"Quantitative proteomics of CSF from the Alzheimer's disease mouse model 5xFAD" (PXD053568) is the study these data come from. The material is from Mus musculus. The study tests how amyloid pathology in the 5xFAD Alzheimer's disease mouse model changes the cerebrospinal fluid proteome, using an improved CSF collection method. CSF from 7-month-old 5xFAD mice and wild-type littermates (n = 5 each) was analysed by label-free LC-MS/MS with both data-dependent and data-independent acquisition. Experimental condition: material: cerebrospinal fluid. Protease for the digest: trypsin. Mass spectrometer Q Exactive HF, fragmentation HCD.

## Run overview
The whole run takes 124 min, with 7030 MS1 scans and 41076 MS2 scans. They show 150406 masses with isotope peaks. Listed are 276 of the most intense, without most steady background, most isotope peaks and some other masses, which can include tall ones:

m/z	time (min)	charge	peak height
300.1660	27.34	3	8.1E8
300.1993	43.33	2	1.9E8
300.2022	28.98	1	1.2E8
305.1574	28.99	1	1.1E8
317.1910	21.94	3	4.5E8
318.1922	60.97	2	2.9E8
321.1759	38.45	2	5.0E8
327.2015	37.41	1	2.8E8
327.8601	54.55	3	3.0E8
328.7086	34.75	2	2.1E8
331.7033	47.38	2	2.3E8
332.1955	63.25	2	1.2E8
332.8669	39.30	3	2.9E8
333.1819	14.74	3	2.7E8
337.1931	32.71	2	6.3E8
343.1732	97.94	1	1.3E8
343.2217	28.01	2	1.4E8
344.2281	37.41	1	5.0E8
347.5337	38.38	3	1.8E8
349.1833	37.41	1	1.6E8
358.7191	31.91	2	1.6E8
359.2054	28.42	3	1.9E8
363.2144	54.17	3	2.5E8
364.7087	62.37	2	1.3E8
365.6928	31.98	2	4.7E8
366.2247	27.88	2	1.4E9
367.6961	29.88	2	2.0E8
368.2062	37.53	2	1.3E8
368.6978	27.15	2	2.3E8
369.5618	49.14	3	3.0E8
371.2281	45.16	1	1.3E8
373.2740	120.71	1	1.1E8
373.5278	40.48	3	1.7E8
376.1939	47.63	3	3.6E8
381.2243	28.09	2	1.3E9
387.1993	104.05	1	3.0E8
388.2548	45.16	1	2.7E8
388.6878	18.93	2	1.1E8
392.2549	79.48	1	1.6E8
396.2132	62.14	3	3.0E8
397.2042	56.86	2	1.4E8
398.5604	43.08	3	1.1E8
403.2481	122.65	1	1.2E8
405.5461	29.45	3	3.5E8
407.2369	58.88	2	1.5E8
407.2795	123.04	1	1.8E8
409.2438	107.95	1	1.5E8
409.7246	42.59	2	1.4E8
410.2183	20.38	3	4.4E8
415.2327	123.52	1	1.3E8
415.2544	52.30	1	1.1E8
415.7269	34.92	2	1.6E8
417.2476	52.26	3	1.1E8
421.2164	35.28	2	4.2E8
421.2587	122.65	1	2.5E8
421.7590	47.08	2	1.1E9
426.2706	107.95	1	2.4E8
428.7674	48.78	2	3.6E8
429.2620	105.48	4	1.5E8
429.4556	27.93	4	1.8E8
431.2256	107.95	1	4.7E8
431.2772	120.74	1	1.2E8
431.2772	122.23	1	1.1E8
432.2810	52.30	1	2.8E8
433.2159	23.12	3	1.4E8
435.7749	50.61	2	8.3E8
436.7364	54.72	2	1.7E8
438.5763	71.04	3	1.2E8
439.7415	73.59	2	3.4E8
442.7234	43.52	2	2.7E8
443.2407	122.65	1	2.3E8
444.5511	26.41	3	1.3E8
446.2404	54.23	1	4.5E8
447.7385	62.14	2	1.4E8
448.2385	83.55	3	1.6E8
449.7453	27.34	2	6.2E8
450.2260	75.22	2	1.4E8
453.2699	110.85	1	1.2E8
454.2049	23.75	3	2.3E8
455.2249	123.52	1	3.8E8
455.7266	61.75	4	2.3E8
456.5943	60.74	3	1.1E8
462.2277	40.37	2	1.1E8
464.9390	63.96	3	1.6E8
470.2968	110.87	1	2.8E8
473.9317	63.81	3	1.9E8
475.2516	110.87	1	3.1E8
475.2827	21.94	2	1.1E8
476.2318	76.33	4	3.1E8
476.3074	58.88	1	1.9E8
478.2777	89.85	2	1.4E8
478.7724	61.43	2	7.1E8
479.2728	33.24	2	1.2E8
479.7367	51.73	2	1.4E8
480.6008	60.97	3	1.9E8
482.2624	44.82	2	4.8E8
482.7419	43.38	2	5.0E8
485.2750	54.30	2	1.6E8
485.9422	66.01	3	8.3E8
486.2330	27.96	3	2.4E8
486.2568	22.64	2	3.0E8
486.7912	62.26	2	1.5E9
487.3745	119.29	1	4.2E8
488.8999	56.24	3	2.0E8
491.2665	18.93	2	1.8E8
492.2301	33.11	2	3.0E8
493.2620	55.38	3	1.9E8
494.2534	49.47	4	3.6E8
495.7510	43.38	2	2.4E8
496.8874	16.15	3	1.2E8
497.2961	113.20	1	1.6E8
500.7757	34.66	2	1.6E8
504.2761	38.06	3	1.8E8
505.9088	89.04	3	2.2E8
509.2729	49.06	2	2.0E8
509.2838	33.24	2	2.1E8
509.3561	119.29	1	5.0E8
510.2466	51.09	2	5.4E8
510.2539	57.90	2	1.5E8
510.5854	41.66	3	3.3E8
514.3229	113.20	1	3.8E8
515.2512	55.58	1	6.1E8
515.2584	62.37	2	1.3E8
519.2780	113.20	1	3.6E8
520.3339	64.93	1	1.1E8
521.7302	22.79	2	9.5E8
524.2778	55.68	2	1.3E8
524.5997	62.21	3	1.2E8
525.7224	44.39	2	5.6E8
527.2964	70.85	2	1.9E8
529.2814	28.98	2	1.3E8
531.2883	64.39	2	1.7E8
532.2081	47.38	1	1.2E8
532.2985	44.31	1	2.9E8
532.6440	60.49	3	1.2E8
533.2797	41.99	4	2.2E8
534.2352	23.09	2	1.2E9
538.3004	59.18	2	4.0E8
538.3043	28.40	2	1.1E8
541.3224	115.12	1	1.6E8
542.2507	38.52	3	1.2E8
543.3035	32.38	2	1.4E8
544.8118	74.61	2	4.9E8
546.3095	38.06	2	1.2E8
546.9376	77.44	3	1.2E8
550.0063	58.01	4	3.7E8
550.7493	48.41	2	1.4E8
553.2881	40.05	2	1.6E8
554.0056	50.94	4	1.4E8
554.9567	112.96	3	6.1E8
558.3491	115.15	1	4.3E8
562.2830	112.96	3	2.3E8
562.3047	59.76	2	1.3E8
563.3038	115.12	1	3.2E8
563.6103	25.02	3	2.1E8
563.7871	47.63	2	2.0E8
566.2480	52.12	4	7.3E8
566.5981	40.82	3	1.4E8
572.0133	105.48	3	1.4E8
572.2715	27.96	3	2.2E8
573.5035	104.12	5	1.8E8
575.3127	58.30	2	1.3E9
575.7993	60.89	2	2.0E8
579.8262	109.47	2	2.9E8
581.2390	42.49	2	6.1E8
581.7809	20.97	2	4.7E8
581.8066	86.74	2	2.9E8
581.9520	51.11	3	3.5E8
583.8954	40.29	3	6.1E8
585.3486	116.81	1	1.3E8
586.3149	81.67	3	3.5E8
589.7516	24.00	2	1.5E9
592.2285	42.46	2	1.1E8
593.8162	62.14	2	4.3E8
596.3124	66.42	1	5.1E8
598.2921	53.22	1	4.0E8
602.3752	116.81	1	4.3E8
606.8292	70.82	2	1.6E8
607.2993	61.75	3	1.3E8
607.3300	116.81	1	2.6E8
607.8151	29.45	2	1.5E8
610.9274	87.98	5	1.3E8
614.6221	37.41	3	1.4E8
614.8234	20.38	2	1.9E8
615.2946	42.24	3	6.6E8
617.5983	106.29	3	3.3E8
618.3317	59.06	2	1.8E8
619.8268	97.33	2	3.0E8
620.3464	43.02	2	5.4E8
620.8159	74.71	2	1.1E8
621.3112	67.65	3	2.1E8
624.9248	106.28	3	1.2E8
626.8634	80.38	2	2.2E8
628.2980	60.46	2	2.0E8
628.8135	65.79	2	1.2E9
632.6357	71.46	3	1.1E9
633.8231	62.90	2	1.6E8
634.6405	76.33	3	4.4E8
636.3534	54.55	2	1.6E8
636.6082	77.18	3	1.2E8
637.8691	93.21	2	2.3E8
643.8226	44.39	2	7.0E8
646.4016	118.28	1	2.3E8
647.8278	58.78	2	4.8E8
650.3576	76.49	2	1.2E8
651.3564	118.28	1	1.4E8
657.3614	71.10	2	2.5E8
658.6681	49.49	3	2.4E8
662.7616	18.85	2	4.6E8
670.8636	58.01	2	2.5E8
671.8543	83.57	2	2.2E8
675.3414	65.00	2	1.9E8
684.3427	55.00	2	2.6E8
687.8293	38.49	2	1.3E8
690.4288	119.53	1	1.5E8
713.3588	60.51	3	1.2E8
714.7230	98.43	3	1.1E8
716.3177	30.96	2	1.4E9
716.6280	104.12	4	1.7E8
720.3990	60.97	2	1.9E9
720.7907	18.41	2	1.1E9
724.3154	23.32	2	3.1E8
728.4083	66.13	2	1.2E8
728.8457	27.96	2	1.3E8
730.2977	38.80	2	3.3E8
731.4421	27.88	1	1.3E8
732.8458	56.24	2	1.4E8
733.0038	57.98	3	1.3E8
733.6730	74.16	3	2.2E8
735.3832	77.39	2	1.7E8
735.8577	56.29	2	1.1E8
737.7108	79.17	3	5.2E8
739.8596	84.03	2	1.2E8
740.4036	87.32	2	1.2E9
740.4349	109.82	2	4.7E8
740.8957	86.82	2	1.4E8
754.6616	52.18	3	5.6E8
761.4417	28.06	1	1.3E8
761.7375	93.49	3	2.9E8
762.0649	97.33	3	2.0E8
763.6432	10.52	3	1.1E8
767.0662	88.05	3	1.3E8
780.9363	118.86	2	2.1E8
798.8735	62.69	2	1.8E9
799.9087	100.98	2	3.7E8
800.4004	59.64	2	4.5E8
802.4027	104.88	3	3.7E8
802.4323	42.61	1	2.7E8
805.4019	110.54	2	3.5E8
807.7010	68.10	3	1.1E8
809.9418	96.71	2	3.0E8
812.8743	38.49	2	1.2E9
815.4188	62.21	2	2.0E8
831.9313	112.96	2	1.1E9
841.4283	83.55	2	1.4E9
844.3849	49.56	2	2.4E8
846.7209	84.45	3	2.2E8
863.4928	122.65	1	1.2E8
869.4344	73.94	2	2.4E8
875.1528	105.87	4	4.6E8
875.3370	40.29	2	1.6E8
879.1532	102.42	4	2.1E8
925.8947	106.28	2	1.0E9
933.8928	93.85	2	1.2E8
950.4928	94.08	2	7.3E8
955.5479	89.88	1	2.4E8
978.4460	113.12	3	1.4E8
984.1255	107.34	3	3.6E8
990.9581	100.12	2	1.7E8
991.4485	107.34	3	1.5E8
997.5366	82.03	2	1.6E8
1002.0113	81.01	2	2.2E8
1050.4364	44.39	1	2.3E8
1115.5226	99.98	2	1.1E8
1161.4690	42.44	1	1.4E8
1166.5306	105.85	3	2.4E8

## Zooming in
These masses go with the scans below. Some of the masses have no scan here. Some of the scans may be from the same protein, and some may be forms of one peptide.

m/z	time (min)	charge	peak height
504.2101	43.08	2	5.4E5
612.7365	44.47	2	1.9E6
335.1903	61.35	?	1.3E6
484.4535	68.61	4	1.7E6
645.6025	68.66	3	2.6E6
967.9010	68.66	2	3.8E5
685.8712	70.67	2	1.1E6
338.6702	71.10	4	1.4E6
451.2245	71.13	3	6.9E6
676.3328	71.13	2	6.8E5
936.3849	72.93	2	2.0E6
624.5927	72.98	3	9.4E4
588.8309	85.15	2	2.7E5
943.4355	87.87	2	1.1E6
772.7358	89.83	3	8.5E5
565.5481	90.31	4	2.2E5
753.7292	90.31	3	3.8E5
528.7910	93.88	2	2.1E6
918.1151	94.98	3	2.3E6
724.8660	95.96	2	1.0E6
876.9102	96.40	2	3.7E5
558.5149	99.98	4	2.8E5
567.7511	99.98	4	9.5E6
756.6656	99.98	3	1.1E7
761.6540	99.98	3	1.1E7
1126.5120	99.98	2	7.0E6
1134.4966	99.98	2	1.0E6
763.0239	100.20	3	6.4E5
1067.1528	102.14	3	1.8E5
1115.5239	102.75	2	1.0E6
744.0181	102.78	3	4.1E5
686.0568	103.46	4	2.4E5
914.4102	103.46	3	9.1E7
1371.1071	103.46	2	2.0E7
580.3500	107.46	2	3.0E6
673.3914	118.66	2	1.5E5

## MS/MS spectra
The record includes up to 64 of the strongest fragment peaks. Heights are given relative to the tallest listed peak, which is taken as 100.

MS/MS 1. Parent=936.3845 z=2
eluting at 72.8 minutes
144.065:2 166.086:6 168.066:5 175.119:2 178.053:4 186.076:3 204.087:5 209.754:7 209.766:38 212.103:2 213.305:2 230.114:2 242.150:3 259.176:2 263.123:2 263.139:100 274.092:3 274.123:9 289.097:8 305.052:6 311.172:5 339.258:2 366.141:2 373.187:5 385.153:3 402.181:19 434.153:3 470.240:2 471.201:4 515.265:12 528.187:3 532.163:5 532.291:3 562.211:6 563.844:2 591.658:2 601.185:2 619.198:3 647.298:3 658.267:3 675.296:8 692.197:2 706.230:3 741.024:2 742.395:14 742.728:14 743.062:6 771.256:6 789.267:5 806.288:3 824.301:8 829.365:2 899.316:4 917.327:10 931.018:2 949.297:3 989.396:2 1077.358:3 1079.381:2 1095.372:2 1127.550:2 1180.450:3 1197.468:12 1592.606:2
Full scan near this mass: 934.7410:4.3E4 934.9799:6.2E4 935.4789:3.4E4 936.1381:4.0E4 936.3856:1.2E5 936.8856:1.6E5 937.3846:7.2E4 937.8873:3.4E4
Call: LC(+57.02)QLC(+57.02)PGC(+57.02)GC(+57.02)SSTQPF
Certainty: 0.99
Other candidates: n/a
Fragment assignments:
m/z 166.086: y1
m/z 263.139: y2
m/z 1197.468: y11
m/z 274.123: b2
m/z 402.181: b3
m/z 515.265: b4
m/z 675.296: b5
m/z 829.365: b7
m/z 989.396: b8
m/z 373.187: y3-H2O
m/z 1180.450: y11-NH3
m/z 385.153: b3-NH3
m/z 658.267: b5-NH3
m/z 1592.606: b14-NH3
m/z 647.298: a5
m/z 212.103: internal TQ-H2O
m/z 230.114: internal TQ
m/z 242.150: internal QL
m/z 289.097: internal C(+57.02)Q
m/z 532.163: internal PGC(+57.02)GC(+57.02)
m/z 562.211: internal C(+57.02)QLC(+57.02)
m/z 619.198: internal PGC(+57.02)GC(+57.02)S

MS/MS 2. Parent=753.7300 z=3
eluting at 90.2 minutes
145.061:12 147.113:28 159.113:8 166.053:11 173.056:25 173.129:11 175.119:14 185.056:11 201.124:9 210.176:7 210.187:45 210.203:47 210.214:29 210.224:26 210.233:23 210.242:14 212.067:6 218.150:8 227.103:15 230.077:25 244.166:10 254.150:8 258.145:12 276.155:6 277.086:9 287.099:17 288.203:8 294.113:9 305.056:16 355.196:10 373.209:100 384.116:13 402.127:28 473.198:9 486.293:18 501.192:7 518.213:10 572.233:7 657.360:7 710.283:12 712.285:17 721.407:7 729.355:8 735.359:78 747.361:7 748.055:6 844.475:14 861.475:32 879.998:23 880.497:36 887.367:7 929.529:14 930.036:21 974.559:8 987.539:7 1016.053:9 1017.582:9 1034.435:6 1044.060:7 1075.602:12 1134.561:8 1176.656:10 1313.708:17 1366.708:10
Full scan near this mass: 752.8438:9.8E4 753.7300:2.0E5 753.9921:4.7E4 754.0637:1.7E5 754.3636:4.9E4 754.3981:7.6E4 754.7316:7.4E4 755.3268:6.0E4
Call: DGGGDVAFVKHTTIFEVLPEK
Certainty: 0.99
Other candidates: n/a
Fragment assignments:
m/z 147.113: y1
m/z 276.155: y2
m/z 373.209: y3
m/z 486.293: y4
m/z 861.475: y7
m/z 974.559: y8
m/z 1075.602: y9
m/z 1176.656: y10
m/z 1313.708: y11
m/z 657.360: y11^2+
m/z 721.407: y12^2+
m/z 844.475: y14^2+
m/z 879.998: y15^2+
m/z 929.529: y16^2+
m/z 1044.060: y19^2+
m/z 173.056: b2
m/z 230.077: b3
m/z 287.099: b4
m/z 402.127: b5
m/z 501.192: b6
m/z 572.233: b7
m/z 258.145: y2-H2O
m/z 355.196: y3-H2O
m/z 212.067: b3-H2O
m/z 384.116: b5-H2O
m/z 145.061: a2
m/z 473.198: a6
m/z 748.055: prec-NH3^3+
m/z 227.103: internal PE
m/z 880.497: y15^2+ isotope
m/z 930.036: y16^2+ isotope

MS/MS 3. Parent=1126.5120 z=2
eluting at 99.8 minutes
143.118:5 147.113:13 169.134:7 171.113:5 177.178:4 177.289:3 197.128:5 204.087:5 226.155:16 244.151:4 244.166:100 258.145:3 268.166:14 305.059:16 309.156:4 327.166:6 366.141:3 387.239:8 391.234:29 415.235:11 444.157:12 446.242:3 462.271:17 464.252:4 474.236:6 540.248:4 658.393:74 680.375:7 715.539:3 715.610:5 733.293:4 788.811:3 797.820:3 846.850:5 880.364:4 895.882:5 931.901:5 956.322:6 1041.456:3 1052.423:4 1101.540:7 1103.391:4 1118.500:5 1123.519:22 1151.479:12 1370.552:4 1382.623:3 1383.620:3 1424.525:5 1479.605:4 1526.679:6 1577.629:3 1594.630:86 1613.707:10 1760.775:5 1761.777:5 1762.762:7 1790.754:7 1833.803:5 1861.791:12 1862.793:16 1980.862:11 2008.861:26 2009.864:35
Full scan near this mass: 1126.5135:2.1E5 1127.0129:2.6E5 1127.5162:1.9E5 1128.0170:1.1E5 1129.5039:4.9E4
Call: unidentified

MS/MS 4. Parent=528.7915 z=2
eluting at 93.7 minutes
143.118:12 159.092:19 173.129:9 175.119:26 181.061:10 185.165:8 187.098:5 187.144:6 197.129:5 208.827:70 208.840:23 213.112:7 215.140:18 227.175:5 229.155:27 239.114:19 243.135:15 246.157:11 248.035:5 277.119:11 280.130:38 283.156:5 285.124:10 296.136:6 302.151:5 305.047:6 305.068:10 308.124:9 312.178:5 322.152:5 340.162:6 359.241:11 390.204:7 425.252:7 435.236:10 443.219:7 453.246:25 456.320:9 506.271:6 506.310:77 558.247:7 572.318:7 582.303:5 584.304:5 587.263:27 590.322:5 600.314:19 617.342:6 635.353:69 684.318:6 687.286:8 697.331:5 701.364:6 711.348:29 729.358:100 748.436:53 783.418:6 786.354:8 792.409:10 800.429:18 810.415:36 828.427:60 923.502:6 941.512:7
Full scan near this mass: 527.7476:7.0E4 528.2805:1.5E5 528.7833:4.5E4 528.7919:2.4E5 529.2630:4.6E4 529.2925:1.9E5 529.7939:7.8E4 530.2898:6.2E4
Call: HTTIFEVLP
Certainty: 0.99
Other candidates: n/a
Fragment assignments:
m/z 229.155: y2
m/z 239.114: b2
m/z 340.162: b3
m/z 453.246: b4
m/z 600.314: b5
m/z 729.358: b6
m/z 828.427: b7
m/z 941.512: b8
m/z 322.152: b3-H2O
m/z 435.236: b4-H2O
m/z 582.303: b5-H2O
m/z 711.348: b6-H2O
m/z 810.415: b7-H2O
m/z 923.502: b8-H2O
m/z 425.252: a4
m/z 572.318: a5
m/z 701.364: a6
m/z 800.429: a7
m/z 390.204: internal IFE

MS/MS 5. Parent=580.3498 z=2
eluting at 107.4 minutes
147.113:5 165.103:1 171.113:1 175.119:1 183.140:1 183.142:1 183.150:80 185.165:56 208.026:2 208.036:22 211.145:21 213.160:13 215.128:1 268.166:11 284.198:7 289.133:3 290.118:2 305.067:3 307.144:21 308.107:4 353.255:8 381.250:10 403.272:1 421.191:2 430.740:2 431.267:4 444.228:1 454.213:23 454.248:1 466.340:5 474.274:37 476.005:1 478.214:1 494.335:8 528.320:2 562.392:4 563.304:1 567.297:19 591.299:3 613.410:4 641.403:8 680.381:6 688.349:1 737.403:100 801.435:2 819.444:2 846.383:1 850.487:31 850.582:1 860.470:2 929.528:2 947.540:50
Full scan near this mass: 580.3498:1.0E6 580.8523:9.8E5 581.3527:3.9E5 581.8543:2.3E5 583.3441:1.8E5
Call: VIPIGLLFC(+57.02)K
Certainty: 0.99
Other candidates: n/a
Fragment assignments:
m/z 147.113: y1
m/z 307.144: y2
m/z 454.213: y3
m/z 567.297: y4
m/z 680.381: y5
m/z 737.403: y6
m/z 850.487: y7
m/z 947.540: y8
m/z 474.274: y8^2+
m/z 213.160: b2
m/z 289.133: y2-H2O
m/z 290.118: y2-NH3
m/z 185.165: a2
m/z 171.113: internal IG
m/z 183.150: internal IP-CO
m/z 211.145: internal IP
m/z 268.166: internal PIG
m/z 284.198: internal IGL
m/z 308.107: internal FC(+57.02)
m/z 381.250: internal IPIG
m/z 421.191: internal LFC(+57.02)
m/z 431.267: internal GLLF
m/z 494.335: internal PIGLL
m/z 641.403: internal PIGLLF

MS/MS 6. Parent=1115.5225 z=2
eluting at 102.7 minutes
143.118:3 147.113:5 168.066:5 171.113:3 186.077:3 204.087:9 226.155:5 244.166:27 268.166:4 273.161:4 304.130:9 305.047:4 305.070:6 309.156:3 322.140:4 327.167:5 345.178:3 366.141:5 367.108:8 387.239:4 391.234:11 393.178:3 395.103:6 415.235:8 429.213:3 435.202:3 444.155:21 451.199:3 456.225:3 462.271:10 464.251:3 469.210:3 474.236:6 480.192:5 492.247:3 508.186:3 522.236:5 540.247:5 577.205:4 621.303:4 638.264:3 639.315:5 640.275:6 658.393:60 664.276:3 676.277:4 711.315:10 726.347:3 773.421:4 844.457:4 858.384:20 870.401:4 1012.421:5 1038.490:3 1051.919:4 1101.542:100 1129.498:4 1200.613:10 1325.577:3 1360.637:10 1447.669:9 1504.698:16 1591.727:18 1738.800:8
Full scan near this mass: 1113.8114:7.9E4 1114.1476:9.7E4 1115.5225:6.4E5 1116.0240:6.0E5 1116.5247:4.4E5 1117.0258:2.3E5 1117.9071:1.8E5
Call: AVSSFFSGSC(+57.02)VPC(+57.02)ADPVAFPK
Certainty: 0.99
Other candidates: n/a
Fragment assignments:
m/z 147.113: y1
m/z 244.166: y2
m/z 391.234: y3
m/z 462.271: y4
m/z 658.393: y6
m/z 773.421: y7
m/z 844.457: y8
m/z 1101.542: y10
m/z 1200.613: y11
m/z 1360.637: y12
m/z 1447.669: y13
m/z 1504.698: y14
m/z 1591.727: y15
m/z 1738.800: y16
m/z 171.113: b2
m/z 345.178: b4
m/z 492.247: b5
m/z 639.315: b6
m/z 726.347: b7
m/z 870.401: b9
m/z 1129.498: b11
m/z 226.155: y2-H2O
m/z 327.167: b4-H2O
m/z 474.236: b5-H2O
m/z 621.303: b6-H2O
m/z 1012.421: b10-H2O
m/z 143.118: a2
m/z 464.251: a5
m/z 268.166: internal PVA
m/z 304.130: internal SSF-H2O
m/z 322.140: internal SSF
m/z 415.235: internal PVAF
m/z 444.155: internal PC(+57.02)AD
m/z 469.210: internal SSFF
m/z 640.275: internal PC(+57.02)ADPV

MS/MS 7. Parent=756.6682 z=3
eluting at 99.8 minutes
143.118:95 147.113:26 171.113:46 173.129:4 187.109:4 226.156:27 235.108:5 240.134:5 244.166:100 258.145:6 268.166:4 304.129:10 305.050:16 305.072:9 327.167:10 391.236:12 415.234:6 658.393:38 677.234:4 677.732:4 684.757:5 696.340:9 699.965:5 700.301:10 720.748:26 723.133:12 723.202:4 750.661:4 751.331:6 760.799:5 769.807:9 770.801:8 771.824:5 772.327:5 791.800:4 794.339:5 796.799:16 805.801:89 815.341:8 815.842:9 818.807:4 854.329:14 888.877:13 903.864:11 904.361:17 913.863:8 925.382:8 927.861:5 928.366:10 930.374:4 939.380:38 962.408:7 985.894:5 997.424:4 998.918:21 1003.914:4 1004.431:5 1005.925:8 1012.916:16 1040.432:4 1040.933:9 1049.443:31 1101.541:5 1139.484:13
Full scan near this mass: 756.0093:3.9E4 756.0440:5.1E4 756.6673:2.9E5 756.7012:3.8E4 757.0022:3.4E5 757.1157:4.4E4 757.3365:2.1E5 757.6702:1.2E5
Relative to scan 6, the neutral mass is about 37.95 Da heavier. Shared peaks include that scan's b2, y1, y2, y3 and y6. Moved by the same mass: scan 6's y10 to 1139.484.
Call: AVSSFFSGSC(+57.02)VPC(+57.02)ADPVAFPK, carrying a potassium ion in place of a proton (+37.956 Da) at an undetermined site
Certainty: 0.90
Other candidates: n/a
Fragment assignments:
m/z 147.113: y1
m/z 244.166: y2
m/z 391.236: y3
m/z 658.393: y6
m/z 1139.484: y10
m/z 771.824: y14^2+
m/z 815.341: y15^2+
m/z 888.877: y16^2+
m/z 962.408: y17^2+
m/z 1005.925: y18^2+
m/z 1049.443: y19^2+
m/z 699.965: y19^3+
m/z 171.113: b2
m/z 258.145: b3
m/z 226.156: y2-H2O
m/z 794.339: y7-NH3
m/z 997.424: y18-NH3^2+
m/z 1040.432: y19-H2O^2+
m/z 1040.933: y19-NH3^2+
m/z 240.134: b3-H2O
m/z 327.167: b4-H2O
m/z 143.118: a2
m/z 750.661: prec-H2O^3+
m/z 187.109: internal VS
m/z 235.108: internal SF
m/z 268.166: internal PVA
m/z 415.234: internal PVAF
m/z 700.301: y19^3+ isotope
m/z 772.327: y14^2+ isotope
m/z 815.842: y15^2+ isotope

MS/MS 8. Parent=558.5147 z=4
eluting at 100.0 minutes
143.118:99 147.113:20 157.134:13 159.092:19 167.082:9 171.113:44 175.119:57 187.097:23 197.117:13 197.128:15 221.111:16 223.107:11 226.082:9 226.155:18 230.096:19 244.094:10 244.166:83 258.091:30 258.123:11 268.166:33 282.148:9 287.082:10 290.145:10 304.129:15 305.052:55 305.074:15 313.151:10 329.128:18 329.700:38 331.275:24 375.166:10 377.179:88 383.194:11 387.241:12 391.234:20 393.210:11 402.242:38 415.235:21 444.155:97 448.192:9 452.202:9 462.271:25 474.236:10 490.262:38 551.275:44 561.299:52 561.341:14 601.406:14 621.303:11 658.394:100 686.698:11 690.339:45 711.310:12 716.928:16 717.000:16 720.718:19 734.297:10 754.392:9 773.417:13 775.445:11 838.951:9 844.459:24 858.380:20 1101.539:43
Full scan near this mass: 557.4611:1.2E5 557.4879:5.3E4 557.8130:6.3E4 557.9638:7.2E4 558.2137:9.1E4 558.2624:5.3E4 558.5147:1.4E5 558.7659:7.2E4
Call: AVSSFFSGSC(+57.02)VPC(+57.02)ADPVAFPK with an M+1 precursor
Certainty: 0.99
Other candidates: n/a
Fragment assignments:
m/z 147.113: y1
m/z 244.166: y2
m/z 391.234: y3
m/z 462.271: y4
m/z 561.341: y5
m/z 658.394: y6
m/z 329.700: y6^2+
m/z 773.417: y7
m/z 844.459: y8
m/z 1101.539: y10
m/z 551.275: y10^2+
m/z 171.113: b2
m/z 226.155: y2-H2O
m/z 474.236: b5-H2O
m/z 621.303: b6-H2O
m/z 143.118: a2
m/z 268.166: internal PVA
m/z 329.128: internal PC(+57.02)A
m/z 383.194: internal ADPV
m/z 415.235: internal PVAF
m/z 444.155: internal PC(+57.02)AD

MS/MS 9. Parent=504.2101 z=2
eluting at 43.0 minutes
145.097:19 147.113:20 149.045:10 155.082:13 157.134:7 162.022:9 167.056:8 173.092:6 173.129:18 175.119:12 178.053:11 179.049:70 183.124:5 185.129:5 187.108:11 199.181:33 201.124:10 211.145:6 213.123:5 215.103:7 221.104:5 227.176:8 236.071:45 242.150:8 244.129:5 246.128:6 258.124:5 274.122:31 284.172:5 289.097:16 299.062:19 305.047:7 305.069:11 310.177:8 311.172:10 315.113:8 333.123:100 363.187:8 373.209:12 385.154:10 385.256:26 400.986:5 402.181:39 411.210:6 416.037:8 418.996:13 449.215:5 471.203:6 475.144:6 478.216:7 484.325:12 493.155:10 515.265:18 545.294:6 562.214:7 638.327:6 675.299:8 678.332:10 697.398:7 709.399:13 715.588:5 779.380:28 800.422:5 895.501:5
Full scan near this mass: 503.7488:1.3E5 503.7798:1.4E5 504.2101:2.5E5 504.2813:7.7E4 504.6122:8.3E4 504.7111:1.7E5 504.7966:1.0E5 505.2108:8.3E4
Compared with scan 1, the neutral mass is about 864.35 Da lighter. The peaks in common include that scan's b2, b3, b4 and b5. Moved by the same mass: scan 1's y11 to 333.123 (y3 here).
Call: LC(+57.02)QLC(+57.02)PGC(+57.02)
Certainty: 0.99
Other candidates: n/a
Fragment assignments:
m/z 179.049: y1
m/z 236.071: y2
m/z 333.123: y3
m/z 493.155: y4
m/z 274.122: b2
m/z 402.181: b3
m/z 515.265: b4
m/z 675.299: b5
m/z 315.113: y3-H2O
m/z 475.144: y4-H2O
m/z 385.154: b3-NH3
m/z 246.128: a2
m/z 562.214: internal C(+57.02)QLC(+57.02)

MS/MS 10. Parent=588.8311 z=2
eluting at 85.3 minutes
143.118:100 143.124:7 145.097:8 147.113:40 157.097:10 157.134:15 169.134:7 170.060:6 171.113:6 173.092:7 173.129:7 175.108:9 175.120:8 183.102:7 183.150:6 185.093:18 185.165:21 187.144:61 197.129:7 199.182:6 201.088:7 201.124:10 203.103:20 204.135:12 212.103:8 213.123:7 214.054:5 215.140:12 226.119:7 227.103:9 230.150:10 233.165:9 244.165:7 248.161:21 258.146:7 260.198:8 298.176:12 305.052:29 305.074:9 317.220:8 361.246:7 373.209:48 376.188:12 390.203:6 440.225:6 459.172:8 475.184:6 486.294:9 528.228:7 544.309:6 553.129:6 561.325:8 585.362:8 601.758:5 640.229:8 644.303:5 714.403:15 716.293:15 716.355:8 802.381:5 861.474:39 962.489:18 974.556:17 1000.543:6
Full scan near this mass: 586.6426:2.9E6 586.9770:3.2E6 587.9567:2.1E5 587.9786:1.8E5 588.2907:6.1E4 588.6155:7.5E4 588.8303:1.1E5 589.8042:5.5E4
Relative to scan 2, this peptide measures about 1082.52 Da lighter. Shared peaks include scan 2's y1, y3, y4, y7 and y8.
Call: TTIFEVLPEK
Certainty: 0.99
Other candidates: n/a
Fragment assignments:
m/z 147.113: y1
m/z 373.209: y3
m/z 486.294: y4
m/z 585.362: y5
m/z 714.403: y6
m/z 861.474: y7
m/z 974.556: y8
m/z 203.103: b2
m/z 258.146: y2-H2O
m/z 185.093: b2-H2O
m/z 298.176: b3-H2O
m/z 175.108: a2
m/z 376.188: internal FEV
m/z 390.203: internal IFE

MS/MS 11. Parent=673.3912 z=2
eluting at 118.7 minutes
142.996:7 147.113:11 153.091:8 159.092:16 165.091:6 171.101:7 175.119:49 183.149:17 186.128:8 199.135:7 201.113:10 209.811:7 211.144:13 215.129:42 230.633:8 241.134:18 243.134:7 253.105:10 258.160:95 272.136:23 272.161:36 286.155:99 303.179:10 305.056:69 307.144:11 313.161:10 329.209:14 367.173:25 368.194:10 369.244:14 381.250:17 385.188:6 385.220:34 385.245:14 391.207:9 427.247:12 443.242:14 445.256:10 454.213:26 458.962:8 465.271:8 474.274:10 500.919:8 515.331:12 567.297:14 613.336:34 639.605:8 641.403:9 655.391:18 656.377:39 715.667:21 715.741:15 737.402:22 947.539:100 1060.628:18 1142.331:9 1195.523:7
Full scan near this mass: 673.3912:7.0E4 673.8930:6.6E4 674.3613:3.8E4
Against scan 5, the neutral mass is about 186.08 Da heavier. Recurring here: that scan's y1, y2, y3, y4, y6, y8 and y8^2+.
Call: WVIPIGLLFC(+57.02)K
Certainty: 0.99
Other candidates: n/a
Fragment assignments:
m/z 147.113: y1
m/z 307.144: y2
m/z 454.213: y3
m/z 567.297: y4
m/z 737.402: y6
m/z 947.539: y8
m/z 474.274: y8^2+
m/z 1060.628: y9
m/z 286.155: b2
m/z 258.160: a2
m/z 381.250: internal IPIG
m/z 641.403: internal PIGLLF
m/z 159.092: Imm-W

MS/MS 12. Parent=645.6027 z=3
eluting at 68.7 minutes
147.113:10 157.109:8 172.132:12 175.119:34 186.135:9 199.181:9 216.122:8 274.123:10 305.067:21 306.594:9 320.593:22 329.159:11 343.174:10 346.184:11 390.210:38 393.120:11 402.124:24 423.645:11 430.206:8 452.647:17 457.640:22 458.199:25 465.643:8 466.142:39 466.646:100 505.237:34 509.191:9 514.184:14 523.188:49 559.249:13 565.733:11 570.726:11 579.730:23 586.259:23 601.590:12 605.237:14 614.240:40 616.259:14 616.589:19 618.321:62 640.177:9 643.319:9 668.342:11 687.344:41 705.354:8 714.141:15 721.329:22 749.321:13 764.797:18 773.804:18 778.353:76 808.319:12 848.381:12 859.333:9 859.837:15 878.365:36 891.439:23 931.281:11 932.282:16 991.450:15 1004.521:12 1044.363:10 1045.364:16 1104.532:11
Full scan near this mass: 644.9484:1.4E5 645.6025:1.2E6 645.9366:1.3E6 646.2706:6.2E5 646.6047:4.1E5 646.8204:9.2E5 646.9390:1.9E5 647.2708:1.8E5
Call: ADRDQYELLC(+57.02)LDNTR plus an iron(III) ion in place of three protons (+52.911 Da), site not determined
Certainty: 0.90
Other candidates: n/a
Fragment assignments:
m/z 175.119: y1
m/z 390.210: y3
m/z 505.237: y4
m/z 618.321: y5
m/z 778.353: y6
m/z 891.439: y7
m/z 1004.521: y8
m/z 343.174: b3
m/z 458.199: b4
m/z 586.259: b5
m/z 749.321: b6
m/z 931.281: b7
m/z 466.142: b7^2+
m/z 1044.363: b8
m/z 157.109: y1-H2O
m/z 430.206: a4
m/z 721.329: a6

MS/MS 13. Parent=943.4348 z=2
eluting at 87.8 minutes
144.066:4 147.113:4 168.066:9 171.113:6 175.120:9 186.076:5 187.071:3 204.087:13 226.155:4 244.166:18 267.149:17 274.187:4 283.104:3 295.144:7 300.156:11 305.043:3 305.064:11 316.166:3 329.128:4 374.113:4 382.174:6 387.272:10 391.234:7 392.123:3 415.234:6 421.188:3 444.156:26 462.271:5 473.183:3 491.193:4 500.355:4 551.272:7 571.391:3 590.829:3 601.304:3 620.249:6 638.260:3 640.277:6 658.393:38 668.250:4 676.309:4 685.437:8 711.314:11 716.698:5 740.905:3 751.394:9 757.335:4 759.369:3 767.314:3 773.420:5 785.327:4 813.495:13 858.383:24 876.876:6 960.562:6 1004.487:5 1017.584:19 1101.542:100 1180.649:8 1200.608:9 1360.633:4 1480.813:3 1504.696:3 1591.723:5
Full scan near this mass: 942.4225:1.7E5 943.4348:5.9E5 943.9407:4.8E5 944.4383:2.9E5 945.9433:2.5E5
Against scan 6, this peptide measures about 344.18 Da lighter. Shared peaks include that scan's y4, y6, y7, y10, y11, y12, y14 and y15. Moved by the same mass: that scan's b6 to 295.144 (b2 here), b7 to 382.174 (b3 here), b11 to 785.327 (b7 here).
Call: FFSGSC(+57.02)VPC(+57.02)ADPVAFPK
Certainty: 0.99
Other candidates: n/a
Fragment assignments:
m/z 147.113: y1
m/z 244.166: y2
m/z 391.234: y3
m/z 462.271: y4
m/z 658.393: y6
m/z 773.420: y7
m/z 1004.487: y9
m/z 1101.542: y10
m/z 551.272: y10^2+
m/z 1200.608: y11
m/z 1360.633: y12
m/z 1504.696: y14
m/z 1591.723: y15
m/z 295.144: b2
m/z 382.174: b3
m/z 785.327: b7
m/z 226.155: y2-H2O
m/z 421.188: b4-H2O
m/z 668.250: b6-H2O
m/z 767.314: b7-H2O
m/z 267.149: a2
m/z 757.335: a7
m/z 171.113: internal VA
m/z 187.071: internal AD
m/z 316.166: internal AFP
m/z 329.128: internal PC(+57.02)A
m/z 392.123: internal SGSC(+57.02)
m/z 415.234: internal PVAF
m/z 444.156: internal PC(+57.02)AD
m/z 640.277: internal PC(+57.02)ADPV

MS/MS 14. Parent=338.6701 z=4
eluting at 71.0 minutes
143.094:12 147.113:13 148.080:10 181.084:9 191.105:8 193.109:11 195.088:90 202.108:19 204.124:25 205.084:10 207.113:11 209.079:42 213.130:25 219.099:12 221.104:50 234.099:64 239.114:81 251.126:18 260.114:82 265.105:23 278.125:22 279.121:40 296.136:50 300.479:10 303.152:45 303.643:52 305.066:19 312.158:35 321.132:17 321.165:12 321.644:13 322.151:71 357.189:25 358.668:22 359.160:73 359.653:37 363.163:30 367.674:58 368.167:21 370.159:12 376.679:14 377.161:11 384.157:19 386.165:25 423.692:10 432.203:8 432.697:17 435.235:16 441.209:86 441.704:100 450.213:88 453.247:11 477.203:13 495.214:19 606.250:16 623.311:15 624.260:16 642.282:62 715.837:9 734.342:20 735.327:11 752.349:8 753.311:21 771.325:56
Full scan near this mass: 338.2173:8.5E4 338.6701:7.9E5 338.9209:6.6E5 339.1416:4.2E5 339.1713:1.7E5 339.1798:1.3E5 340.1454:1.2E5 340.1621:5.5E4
Call: HTTIFEVLPEK with a calcium ion in place of two protons (+37.947 Da) (unlocalised)
Certainty: 0.90
Other candidates: n/a
Fragment assignments:
m/z 147.113: y1
m/z 752.349: y6
m/z 376.679: y6^2+
m/z 450.213: y7^2+
m/z 239.114: b2
m/z 453.247: b4
m/z 384.157: b6^2+
m/z 734.342: y6-H2O
m/z 735.327: y6-NH3
m/z 367.674: y6-H2O^2+
m/z 368.167: y6-NH3^2+
m/z 441.209: y7-H2O^2+
m/z 441.704: y7-NH3^2+
m/z 221.104: b2-H2O
m/z 322.151: b3-H2O
m/z 435.235: b4-H2O
m/z 477.203: internal E(+37.95)VLP

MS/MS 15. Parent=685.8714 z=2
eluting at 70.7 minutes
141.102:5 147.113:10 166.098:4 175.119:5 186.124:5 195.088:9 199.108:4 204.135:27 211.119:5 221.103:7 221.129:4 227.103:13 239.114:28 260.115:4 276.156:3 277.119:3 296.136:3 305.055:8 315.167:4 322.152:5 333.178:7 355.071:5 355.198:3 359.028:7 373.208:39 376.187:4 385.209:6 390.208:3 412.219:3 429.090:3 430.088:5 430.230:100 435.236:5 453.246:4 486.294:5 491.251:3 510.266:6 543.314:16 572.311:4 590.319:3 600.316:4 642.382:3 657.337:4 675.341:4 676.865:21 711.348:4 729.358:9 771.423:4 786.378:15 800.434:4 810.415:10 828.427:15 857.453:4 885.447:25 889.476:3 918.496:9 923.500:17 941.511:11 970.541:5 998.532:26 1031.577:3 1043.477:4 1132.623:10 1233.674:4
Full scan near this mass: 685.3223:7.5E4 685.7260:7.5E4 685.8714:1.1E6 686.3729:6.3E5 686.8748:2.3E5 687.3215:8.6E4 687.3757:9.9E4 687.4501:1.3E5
Compared with scan 14, this peptide measures about 19.08 Da heavier. Recurring here: scan 14's b2 and b4. Moved by the same mass: scan 14's y6 to 771.423.
Call: HTTIFEVLPEK(+57.02)
Certainty: 0.70
Other candidates: HTTIFEVLPE(+57.02)K [0.05]
The site of the modification is ambiguous.
Fragment assignments (best match):
m/z 204.135: y1
m/z 333.178: y2
m/z 430.230: y3
m/z 543.314: y4
m/z 642.382: y5
m/z 771.423: y6
m/z 918.496: y7
m/z 1031.577: y8
m/z 1132.623: y9
m/z 1233.674: y10
m/z 239.114: b2
m/z 453.246: b4
m/z 600.316: b5
m/z 729.358: b6
m/z 828.427: b7
m/z 941.511: b8
m/z 186.124: y1-H2O
m/z 315.167: y2-H2O
m/z 412.219: y3-H2O
m/z 221.103: b2-H2O
m/z 322.152: b3-H2O
m/z 435.236: b4-H2O
m/z 711.348: b6-H2O
m/z 810.415: b7-H2O
m/z 923.500: b8-H2O
m/z 211.119: a2
m/z 800.434: a7
m/z 676.865: prec-H2O^2+
m/z 199.108: internal PE-CO
m/z 227.103: internal PE
m/z 277.119: internal FE
m/z 376.187: internal FEV
m/z 491.251: internal TIFE

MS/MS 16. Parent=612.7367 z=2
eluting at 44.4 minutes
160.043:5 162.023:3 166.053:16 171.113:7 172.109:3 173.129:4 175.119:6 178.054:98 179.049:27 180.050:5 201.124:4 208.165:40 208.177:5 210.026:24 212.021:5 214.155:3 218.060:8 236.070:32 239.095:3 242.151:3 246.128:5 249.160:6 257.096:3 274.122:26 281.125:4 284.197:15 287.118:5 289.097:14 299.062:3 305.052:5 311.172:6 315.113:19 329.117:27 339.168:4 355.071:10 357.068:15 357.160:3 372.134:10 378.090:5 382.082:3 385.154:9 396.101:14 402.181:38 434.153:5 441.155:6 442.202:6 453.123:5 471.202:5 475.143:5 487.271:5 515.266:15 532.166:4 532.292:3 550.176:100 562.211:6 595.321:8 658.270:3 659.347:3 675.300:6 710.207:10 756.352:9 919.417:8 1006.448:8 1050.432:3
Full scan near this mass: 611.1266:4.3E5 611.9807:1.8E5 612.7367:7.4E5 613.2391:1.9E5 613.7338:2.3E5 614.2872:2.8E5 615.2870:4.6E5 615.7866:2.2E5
Compared with scan 9, this peptide measures about 217.05 Da heavier. The peaks in common include that scan's b2, b3, b4, b5, y1 and y2. Moved by the same mass: scan 9's y3 to 550.176 (y5 here), y4 to 710.207 (y6 here).
Call: LC(+57.02)QLC(+57.02)PGC(+57.02)GC(+57.02)
Certainty: 0.99
Other candidates: n/a
Fragment assignments:
m/z 179.049: y1
m/z 236.070: y2
m/z 396.101: y3
m/z 453.123: y4
m/z 550.176: y5
m/z 710.207: y6
m/z 274.122: b2
m/z 402.181: b3
m/z 515.266: b4
m/z 675.300: b5
m/z 218.060: y2-H2O
m/z 378.090: y3-H2O
m/z 385.154: b3-NH3
m/z 658.270: b5-NH3
m/z 246.128: a2
m/z 487.271: a4
m/z 315.113: internal C(+57.02)PG
m/z 372.134: internal PGC(+57.02)G
m/z 475.143: internal C(+57.02)PGC(+57.02)
m/z 562.211: internal C(+57.02)QLC(+57.02)

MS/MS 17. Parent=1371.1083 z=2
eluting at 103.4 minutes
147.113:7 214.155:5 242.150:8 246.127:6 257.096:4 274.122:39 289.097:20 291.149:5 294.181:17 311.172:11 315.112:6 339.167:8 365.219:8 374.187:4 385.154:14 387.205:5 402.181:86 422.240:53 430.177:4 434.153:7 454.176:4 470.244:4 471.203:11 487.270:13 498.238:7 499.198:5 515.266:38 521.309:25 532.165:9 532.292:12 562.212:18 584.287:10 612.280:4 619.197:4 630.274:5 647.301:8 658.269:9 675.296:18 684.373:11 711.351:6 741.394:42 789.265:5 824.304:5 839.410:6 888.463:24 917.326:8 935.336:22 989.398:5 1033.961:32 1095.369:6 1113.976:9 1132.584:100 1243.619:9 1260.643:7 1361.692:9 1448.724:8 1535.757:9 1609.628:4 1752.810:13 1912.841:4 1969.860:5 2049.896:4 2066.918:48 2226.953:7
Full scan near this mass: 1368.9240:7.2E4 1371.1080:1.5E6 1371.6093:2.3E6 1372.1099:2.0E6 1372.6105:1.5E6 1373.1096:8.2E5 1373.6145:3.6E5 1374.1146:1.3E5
Compared with scan 1, this peptide measures about 869.45 Da heavier. Recurring here: scan 1's b2, b3, b4, b5 and b8. Moved by the same mass: scan 1's y2 to 1132.584 (y10 here), y11 to 2066.918 (y19 here).
Call: LC(+57.02)QLC(+57.02)PGC(+57.02)GC(+57.02)SSTQPFFGYVGAFK
Certainty: 0.99
Other candidates: n/a
Fragment assignments:
m/z 147.113: y1
m/z 294.181: y2
m/z 365.219: y3
m/z 422.240: y4
m/z 521.309: y5
m/z 684.373: y6
m/z 741.394: y7
m/z 888.463: y8
m/z 1132.584: y10
m/z 1260.643: y11
m/z 1361.692: y12
m/z 1448.724: y13
m/z 1535.757: y14
m/z 1752.810: y16
m/z 1912.841: y17
m/z 1969.860: y18
m/z 2066.918: y19
m/z 1033.961: y19^2+
m/z 2226.953: y20
m/z 1113.976: y20^2+
m/z 274.122: b2
m/z 402.181: b3
m/z 515.266: b4
m/z 675.296: b5
m/z 989.398: b8
m/z 1609.628: b14
m/z 1243.619: y11-NH3
m/z 2049.896: y19-NH3
m/z 385.154: b3-NH3
m/z 498.238: b4-NH3
m/z 658.269: b5-NH3
m/z 246.127: a2
m/z 374.187: a3
m/z 487.270: a4
m/z 647.301: a5
m/z 214.155: internal QL-CO
m/z 242.150: internal QL
m/z 289.097: internal C(+57.02)Q
m/z 315.112: internal C(+57.02)PG
m/z 532.165: internal PGC(+57.02)GC(+57.02)
m/z 562.212: internal C(+57.02)QLC(+57.02)
m/z 612.280: internal PFFGY
m/z 619.197: internal PGC(+57.02)GC(+57.02)S
m/z 711.351: internal PFFGYV

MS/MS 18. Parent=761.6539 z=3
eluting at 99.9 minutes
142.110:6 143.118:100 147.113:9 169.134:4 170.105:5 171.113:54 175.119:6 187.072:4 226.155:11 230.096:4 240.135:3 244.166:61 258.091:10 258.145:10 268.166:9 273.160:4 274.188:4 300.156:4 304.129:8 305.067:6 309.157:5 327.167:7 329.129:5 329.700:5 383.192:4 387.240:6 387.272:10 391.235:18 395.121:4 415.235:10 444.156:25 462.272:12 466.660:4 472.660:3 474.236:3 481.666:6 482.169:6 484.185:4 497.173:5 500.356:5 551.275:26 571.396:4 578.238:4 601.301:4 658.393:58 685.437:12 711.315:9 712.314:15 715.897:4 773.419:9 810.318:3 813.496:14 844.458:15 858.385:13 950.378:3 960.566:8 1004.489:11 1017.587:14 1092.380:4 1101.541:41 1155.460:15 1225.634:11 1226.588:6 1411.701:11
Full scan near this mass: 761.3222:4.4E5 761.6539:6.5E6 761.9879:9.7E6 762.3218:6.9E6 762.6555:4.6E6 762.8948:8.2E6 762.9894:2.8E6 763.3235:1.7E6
Call: unassigned

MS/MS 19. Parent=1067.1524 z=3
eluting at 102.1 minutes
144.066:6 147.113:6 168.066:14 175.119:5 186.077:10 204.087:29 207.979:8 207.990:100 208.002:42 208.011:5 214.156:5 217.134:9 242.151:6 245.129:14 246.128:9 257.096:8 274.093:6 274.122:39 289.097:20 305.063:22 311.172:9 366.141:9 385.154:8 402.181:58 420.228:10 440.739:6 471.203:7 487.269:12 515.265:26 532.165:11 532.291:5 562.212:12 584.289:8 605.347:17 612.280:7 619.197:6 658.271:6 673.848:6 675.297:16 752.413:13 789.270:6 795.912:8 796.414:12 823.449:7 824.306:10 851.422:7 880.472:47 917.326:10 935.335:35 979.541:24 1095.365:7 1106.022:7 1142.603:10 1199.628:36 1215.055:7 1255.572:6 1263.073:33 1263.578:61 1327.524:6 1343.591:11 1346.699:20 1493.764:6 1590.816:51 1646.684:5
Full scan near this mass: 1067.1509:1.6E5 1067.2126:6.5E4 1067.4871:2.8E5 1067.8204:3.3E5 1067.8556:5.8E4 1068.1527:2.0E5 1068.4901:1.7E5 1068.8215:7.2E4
Compared with scan 17, the neutral mass is about 458.23 Da heavier. Shared peaks include that scan's b2, b3, b4, b5 and y1. Shifted by that mass: that scan's y2 to 752.413 (y5 here), y3 to 823.449 (y6 here), y4 to 880.472 (y7 here), y5 to 979.541 (y8 here), y6 to 1142.603 (y9 here).
Call: LC(+57.02)QLC(+57.02)PGC(+57.02)GC(+57.02)SSTQPFFGYVGAFK(+57.02)C(+57.02)LK
Certainty: 0.90
Other candidates: n/a
Fragment assignments:
m/z 147.113: y1
m/z 420.228: y3
m/z 605.347: y4
m/z 752.413: y5
m/z 823.449: y6
m/z 880.472: y7
m/z 440.739: y7^2+
m/z 979.541: y8
m/z 1142.603: y9
m/z 1199.628: y10
m/z 1346.699: y11
m/z 673.848: y11^2+
m/z 1493.764: y12
m/z 1590.816: y13
m/z 795.912: y13^2+
m/z 1106.022: y19^2+
m/z 1263.073: y22^2+
m/z 274.122: b2
m/z 402.181: b3
m/z 515.265: b4
m/z 675.297: b5
m/z 851.422: y14-NH3^2+
m/z 385.154: b3-NH3
m/z 658.271: b5-NH3
m/z 246.128: a2
m/z 487.269: a4
m/z 214.156: internal QL-CO
m/z 217.134: internal PF-CO
m/z 242.151: internal QL
m/z 245.129: internal PF
m/z 289.097: internal C(+57.02)Q
m/z 532.165: internal PGC(+57.02)GC(+57.02)
m/z 562.212: internal C(+57.02)QLC(+57.02)
m/z 612.280: internal PFFGY
m/z 619.197: internal PGC(+57.02)GC(+57.02)S
m/z 796.414: y13^2+ isotope
m/z 1263.578: y22^2+ isotope

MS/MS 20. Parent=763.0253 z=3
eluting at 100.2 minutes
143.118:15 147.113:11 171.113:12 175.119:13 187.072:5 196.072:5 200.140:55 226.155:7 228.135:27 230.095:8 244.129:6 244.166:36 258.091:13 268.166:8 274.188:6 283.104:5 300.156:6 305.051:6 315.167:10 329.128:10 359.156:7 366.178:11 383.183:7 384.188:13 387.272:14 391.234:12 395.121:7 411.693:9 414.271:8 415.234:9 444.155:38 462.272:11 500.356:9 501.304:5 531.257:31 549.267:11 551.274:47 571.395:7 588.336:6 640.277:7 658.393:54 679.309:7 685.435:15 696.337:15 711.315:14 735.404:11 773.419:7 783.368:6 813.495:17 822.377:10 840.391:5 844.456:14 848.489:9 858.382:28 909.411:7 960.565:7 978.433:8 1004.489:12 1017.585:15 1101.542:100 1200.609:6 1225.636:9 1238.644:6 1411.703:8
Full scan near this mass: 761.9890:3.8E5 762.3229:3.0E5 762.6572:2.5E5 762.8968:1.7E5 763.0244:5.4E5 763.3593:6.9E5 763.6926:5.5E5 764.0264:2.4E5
Compared with scan 6, this peptide measures about 57.02 Da heavier. Shared peaks include that scan's y2, y3, y4, y6, y7, y8, y10 and y11. Shifted by that mass: scan 6's b2 to 228.135, b5 to 549.267, b6 to 696.337, b7 to 783.368.
Call: (+57.02)-AVSSFFSGSC(+57.02)VPC(+57.02)ADPVAFPK
Certainty: 0.70
Other candidates: n/a
Fragment assignments:
m/z 147.113: y1
m/z 244.166: y2
m/z 391.234: y3
m/z 462.272: y4
m/z 658.393: y6
m/z 773.419: y7
m/z 844.456: y8
m/z 1004.489: y9
m/z 1101.542: y10
m/z 551.274: y10^2+
m/z 1200.609: y11
m/z 228.135: b2
m/z 315.167: b3
m/z 549.267: b5
m/z 696.337: b6
m/z 783.368: b7
m/z 840.391: b8
m/z 226.155: y2-H2O
m/z 978.433: y18-NH3^2+
m/z 384.188: b4-H2O
m/z 531.257: b5-H2O
m/z 822.377: b8-H2O
m/z 909.411: b9-H2O
m/z 200.140: a2
m/z 143.118: internal VA-CO
m/z 171.113: internal VA
m/z 187.072: internal AD
m/z 230.095: internal PC(+57.02)-CO
m/z 258.091: internal PC(+57.02)
m/z 268.166: internal PVA
m/z 329.128: internal PC(+57.02)A
m/z 415.234: internal PVAF
m/z 444.155: internal PC(+57.02)AD
m/z 640.277: internal PC(+57.02)ADPV

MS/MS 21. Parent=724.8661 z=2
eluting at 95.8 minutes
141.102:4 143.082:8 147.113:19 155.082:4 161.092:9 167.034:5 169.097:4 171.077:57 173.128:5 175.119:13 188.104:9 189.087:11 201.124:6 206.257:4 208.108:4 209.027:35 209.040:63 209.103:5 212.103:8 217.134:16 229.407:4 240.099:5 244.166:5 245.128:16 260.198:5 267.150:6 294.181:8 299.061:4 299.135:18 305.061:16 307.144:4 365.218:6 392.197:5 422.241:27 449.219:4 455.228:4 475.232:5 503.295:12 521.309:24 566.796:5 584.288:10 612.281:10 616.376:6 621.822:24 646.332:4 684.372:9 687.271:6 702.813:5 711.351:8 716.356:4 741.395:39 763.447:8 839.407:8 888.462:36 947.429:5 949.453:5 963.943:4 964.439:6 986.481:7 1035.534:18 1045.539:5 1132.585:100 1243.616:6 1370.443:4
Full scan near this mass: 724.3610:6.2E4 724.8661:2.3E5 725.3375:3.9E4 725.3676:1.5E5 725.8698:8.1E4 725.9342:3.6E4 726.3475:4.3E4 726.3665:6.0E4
Compared with scan 17, this peptide measures about 1292.48 Da lighter. The peaks in common include scan 17's y2, y3, y4, y5, y6, y7, y8 and y10.
Call: STQPFFGYVGAFK
Certainty: 0.99
Other candidates: n/a
Fragment assignments:
m/z 147.113: y1
m/z 294.181: y2
m/z 365.218: y3
m/z 422.241: y4
m/z 521.309: y5
m/z 684.372: y6
m/z 741.395: y7
m/z 888.462: y8
m/z 1035.534: y9
m/z 1132.585: y10
m/z 566.796: y10^2+
m/z 189.087: b2
m/z 1243.616: y11-NH3
m/z 171.077: b2-H2O
m/z 299.135: b3-H2O
m/z 161.092: a2
m/z 716.356: prec-NH3^2+
m/z 217.134: internal PF-CO
m/z 245.128: internal PF
m/z 392.197: internal PFF
m/z 449.219: internal PFFG
m/z 612.281: internal PFFGY
m/z 711.351: internal PFFGYV

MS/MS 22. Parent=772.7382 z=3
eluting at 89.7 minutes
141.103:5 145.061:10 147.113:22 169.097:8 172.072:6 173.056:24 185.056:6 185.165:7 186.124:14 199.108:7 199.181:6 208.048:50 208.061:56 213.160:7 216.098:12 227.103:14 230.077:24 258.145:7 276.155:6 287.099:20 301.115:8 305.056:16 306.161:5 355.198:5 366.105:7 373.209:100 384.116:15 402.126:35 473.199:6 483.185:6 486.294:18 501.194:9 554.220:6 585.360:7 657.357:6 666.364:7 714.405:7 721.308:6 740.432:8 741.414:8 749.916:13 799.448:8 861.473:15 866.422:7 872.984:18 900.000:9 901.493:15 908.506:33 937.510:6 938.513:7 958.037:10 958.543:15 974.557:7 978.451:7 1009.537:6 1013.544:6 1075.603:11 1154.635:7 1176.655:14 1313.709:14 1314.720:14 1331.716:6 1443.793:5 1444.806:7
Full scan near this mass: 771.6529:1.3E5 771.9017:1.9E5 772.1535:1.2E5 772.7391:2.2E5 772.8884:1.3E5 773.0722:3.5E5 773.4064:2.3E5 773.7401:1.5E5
Compared with scan 2, this peptide measures about 57.02 Da heavier. The peaks in common include that scan's y3, y4, y7, y8, y9, y10, y11 and y11^2+. Moved by the same mass, divided by the ion's charge: that scan's y12^2+ to 749.916, y14^2+ to 872.984, y15^2+ to 908.506, y16^2+ to 958.037.
Call: DGGGDVAFVK(+57.02)HTTIFEVLPEK
Certainty: 0.90
Other candidates: n/a
Fragment assignments:
m/z 147.113: y1
m/z 276.155: y2
m/z 373.209: y3
m/z 486.294: y4
m/z 585.360: y5
m/z 714.405: y6
m/z 861.473: y7
m/z 974.557: y8
m/z 1075.603: y9
m/z 1176.655: y10
m/z 1313.709: y11
m/z 657.357: y11^2+
m/z 749.916: y12^2+
m/z 799.448: y13^2+
m/z 872.984: y14^2+
m/z 908.506: y15^2+
m/z 958.037: y16^2+
m/z 173.056: b2
m/z 230.077: b3
m/z 287.099: b4
m/z 402.126: b5
m/z 501.194: b6
m/z 866.422: b16^2+
m/z 258.145: y2-H2O
m/z 355.198: y3-H2O
m/z 900.000: y15-NH3^2+
m/z 384.116: b5-H2O
m/z 483.185: b6-H2O
m/z 554.220: b7-H2O
m/z 145.061: a2
m/z 473.199: a6
m/z 172.072: internal GGG
m/z 185.165: internal VL-CO
m/z 199.108: internal PE-CO
m/z 213.160: internal VL
m/z 227.103: internal PE
m/z 958.543: y16^2+ isotope
m/z 1314.720: y11 isotope

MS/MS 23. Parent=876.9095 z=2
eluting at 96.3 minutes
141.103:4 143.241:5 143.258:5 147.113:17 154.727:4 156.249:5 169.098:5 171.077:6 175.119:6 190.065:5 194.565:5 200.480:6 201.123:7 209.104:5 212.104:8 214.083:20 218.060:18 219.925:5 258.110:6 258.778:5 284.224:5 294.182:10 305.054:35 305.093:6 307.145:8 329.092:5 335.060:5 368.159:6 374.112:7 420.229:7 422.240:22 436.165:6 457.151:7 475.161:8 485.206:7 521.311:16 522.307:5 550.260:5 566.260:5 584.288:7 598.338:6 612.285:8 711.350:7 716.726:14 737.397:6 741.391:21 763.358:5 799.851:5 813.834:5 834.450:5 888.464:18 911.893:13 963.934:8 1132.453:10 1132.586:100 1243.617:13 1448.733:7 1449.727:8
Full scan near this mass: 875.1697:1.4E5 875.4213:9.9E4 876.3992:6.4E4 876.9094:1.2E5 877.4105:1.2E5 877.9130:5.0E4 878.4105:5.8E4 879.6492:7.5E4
Relative to scan 21, this peptide measures about 304.09 Da heavier. Shared peaks include scan 21's y1, y2, y4, y5, y7, y8 and y10.
Call: GC(+57.02)SSTQPFFGYVGAFK
Certainty: 0.99
Other candidates: n/a
Fragment assignments:
m/z 147.113: y1
m/z 294.182: y2
m/z 422.240: y4
m/z 521.311: y5
m/z 741.391: y7
m/z 888.464: y8
m/z 1132.586: y10
m/z 1448.733: y13
m/z 218.060: b2
m/z 305.093: b3
m/z 1243.617: y11-NH3
m/z 374.112: b4-H2O
m/z 475.161: b5-H2O
m/z 190.065: a2
m/z 368.159: internal FGY
m/z 612.285: internal PFFGY
m/z 711.350: internal PFFGYV
m/z 1449.727: y13 isotope

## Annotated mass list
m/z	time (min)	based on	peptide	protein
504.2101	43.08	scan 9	LC(+57.02)QLC(+57.02)PGC(+57.02)	Tf
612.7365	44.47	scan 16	LC(+57.02)QLC(+57.02)PGC(+57.02)GC(+57.02)	Tf
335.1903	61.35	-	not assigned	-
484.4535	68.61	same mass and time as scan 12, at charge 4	ADRDQYELLC(+57.02)LDNTR and an iron(III) ion in place of three protons (+52.911 Da), position not fixed by the fragments	Tf
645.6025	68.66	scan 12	ADRDQYELLC(+57.02)LDNTR with an iron(III) ion in place of three protons (+52.911 Da); the site is not settled	Tf
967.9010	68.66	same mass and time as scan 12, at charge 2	ADRDQYELLC(+57.02)LDNTR + an iron(III) ion in place of three protons (+52.911 Da) (site open)	Tf
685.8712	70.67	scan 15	HTTIFEVLPEK(+57.02) (uncertain)	Tf, if the peptide is right
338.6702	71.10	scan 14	HTTIFEVLPEK and a calcium ion in place of two protons (+37.947 Da), position not fixed by the fragments	Tf
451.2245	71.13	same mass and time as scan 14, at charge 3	HTTIFEVLPEK with a calcium ion in place of two protons (+37.947 Da); the site is not settled	Tf
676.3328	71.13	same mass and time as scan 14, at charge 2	HTTIFEVLPEK, carrying a calcium ion in place of two protons (+37.947 Da) at an undetermined site	Tf
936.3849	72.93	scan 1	LC(+57.02)QLC(+57.02)PGC(+57.02)GC(+57.02)SSTQPF	Tf
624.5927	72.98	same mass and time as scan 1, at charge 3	LC(+57.02)QLC(+57.02)PGC(+57.02)GC(+57.02)SSTQPF	Tf
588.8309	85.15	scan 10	TTIFEVLPEK	Tf
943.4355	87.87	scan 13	FFSGSC(+57.02)VPC(+57.02)ADPVAFPK	Tf
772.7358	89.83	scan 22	DGGGDVAFVK(+57.02)HTTIFEVLPEK	Tf
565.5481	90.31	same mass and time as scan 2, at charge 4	DGGGDVAFVKHTTIFEVLPEK	Tf
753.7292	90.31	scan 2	DGGGDVAFVKHTTIFEVLPEK	Tf
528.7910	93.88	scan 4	HTTIFEVLP	Tf
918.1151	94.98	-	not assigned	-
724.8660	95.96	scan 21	STQPFFGYVGAFK	Tf
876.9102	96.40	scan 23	GC(+57.02)SSTQPFFGYVGAFK	Tf
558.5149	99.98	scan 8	AVSSFFSGSC(+57.02)VPC(+57.02)ADPVAFPK with an M+1 precursor	Tf
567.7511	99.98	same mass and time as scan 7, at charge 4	AVSSFFSGSC(+57.02)VPC(+57.02)ADPVAFPK and a potassium ion in place of a proton (+37.956 Da), position not fixed by the fragments	Tf
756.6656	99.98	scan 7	AVSSFFSGSC(+57.02)VPC(+57.02)ADPVAFPK and a potassium ion in place of a proton (+37.956 Da), position not fixed by the fragments	Tf
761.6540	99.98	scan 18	not assigned	-
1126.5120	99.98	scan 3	not assigned	-
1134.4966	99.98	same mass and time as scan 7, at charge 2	AVSSFFSGSC(+57.02)VPC(+57.02)ADPVAFPK and a potassium ion in place of a proton (+37.956 Da), position not fixed by the fragments	Tf
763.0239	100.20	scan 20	(+57.02)-AVSSFFSGSC(+57.02)VPC(+57.02)ADPVAFPK (uncertain)	Tf, if the peptide is right
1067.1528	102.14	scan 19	LC(+57.02)QLC(+57.02)PGC(+57.02)GC(+57.02)SSTQPFFGYVGAFK(+57.02)C(+57.02)LK	Tf
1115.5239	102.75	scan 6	AVSSFFSGSC(+57.02)VPC(+57.02)ADPVAFPK	Tf
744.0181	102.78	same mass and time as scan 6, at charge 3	AVSSFFSGSC(+57.02)VPC(+57.02)ADPVAFPK	Tf
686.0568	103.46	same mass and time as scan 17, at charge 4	LC(+57.02)QLC(+57.02)PGC(+57.02)GC(+57.02)SSTQPFFGYVGAFK	Tf
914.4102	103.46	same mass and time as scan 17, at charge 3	LC(+57.02)QLC(+57.02)PGC(+57.02)GC(+57.02)SSTQPFFGYVGAFK	Tf
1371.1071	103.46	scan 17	LC(+57.02)QLC(+57.02)PGC(+57.02)GC(+57.02)SSTQPFFGYVGAFK	Tf
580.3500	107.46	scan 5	VIPIGLLFC(+57.02)K	Tf
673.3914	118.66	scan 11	WVIPIGLLFC(+57.02)K	Tf

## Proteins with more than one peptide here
- Scans 1, 2, 4, 5, 6, 7, 8, 9, 10, 11, 12, 13, 14, 16, 17, 19, 21, 22 and 23: 16 peptides of Serotransferrin (Tf, Q921I1). These scans cover residues 147-157 and 168-251 of its 697 residues. Scans 15 and 20 may belong here too.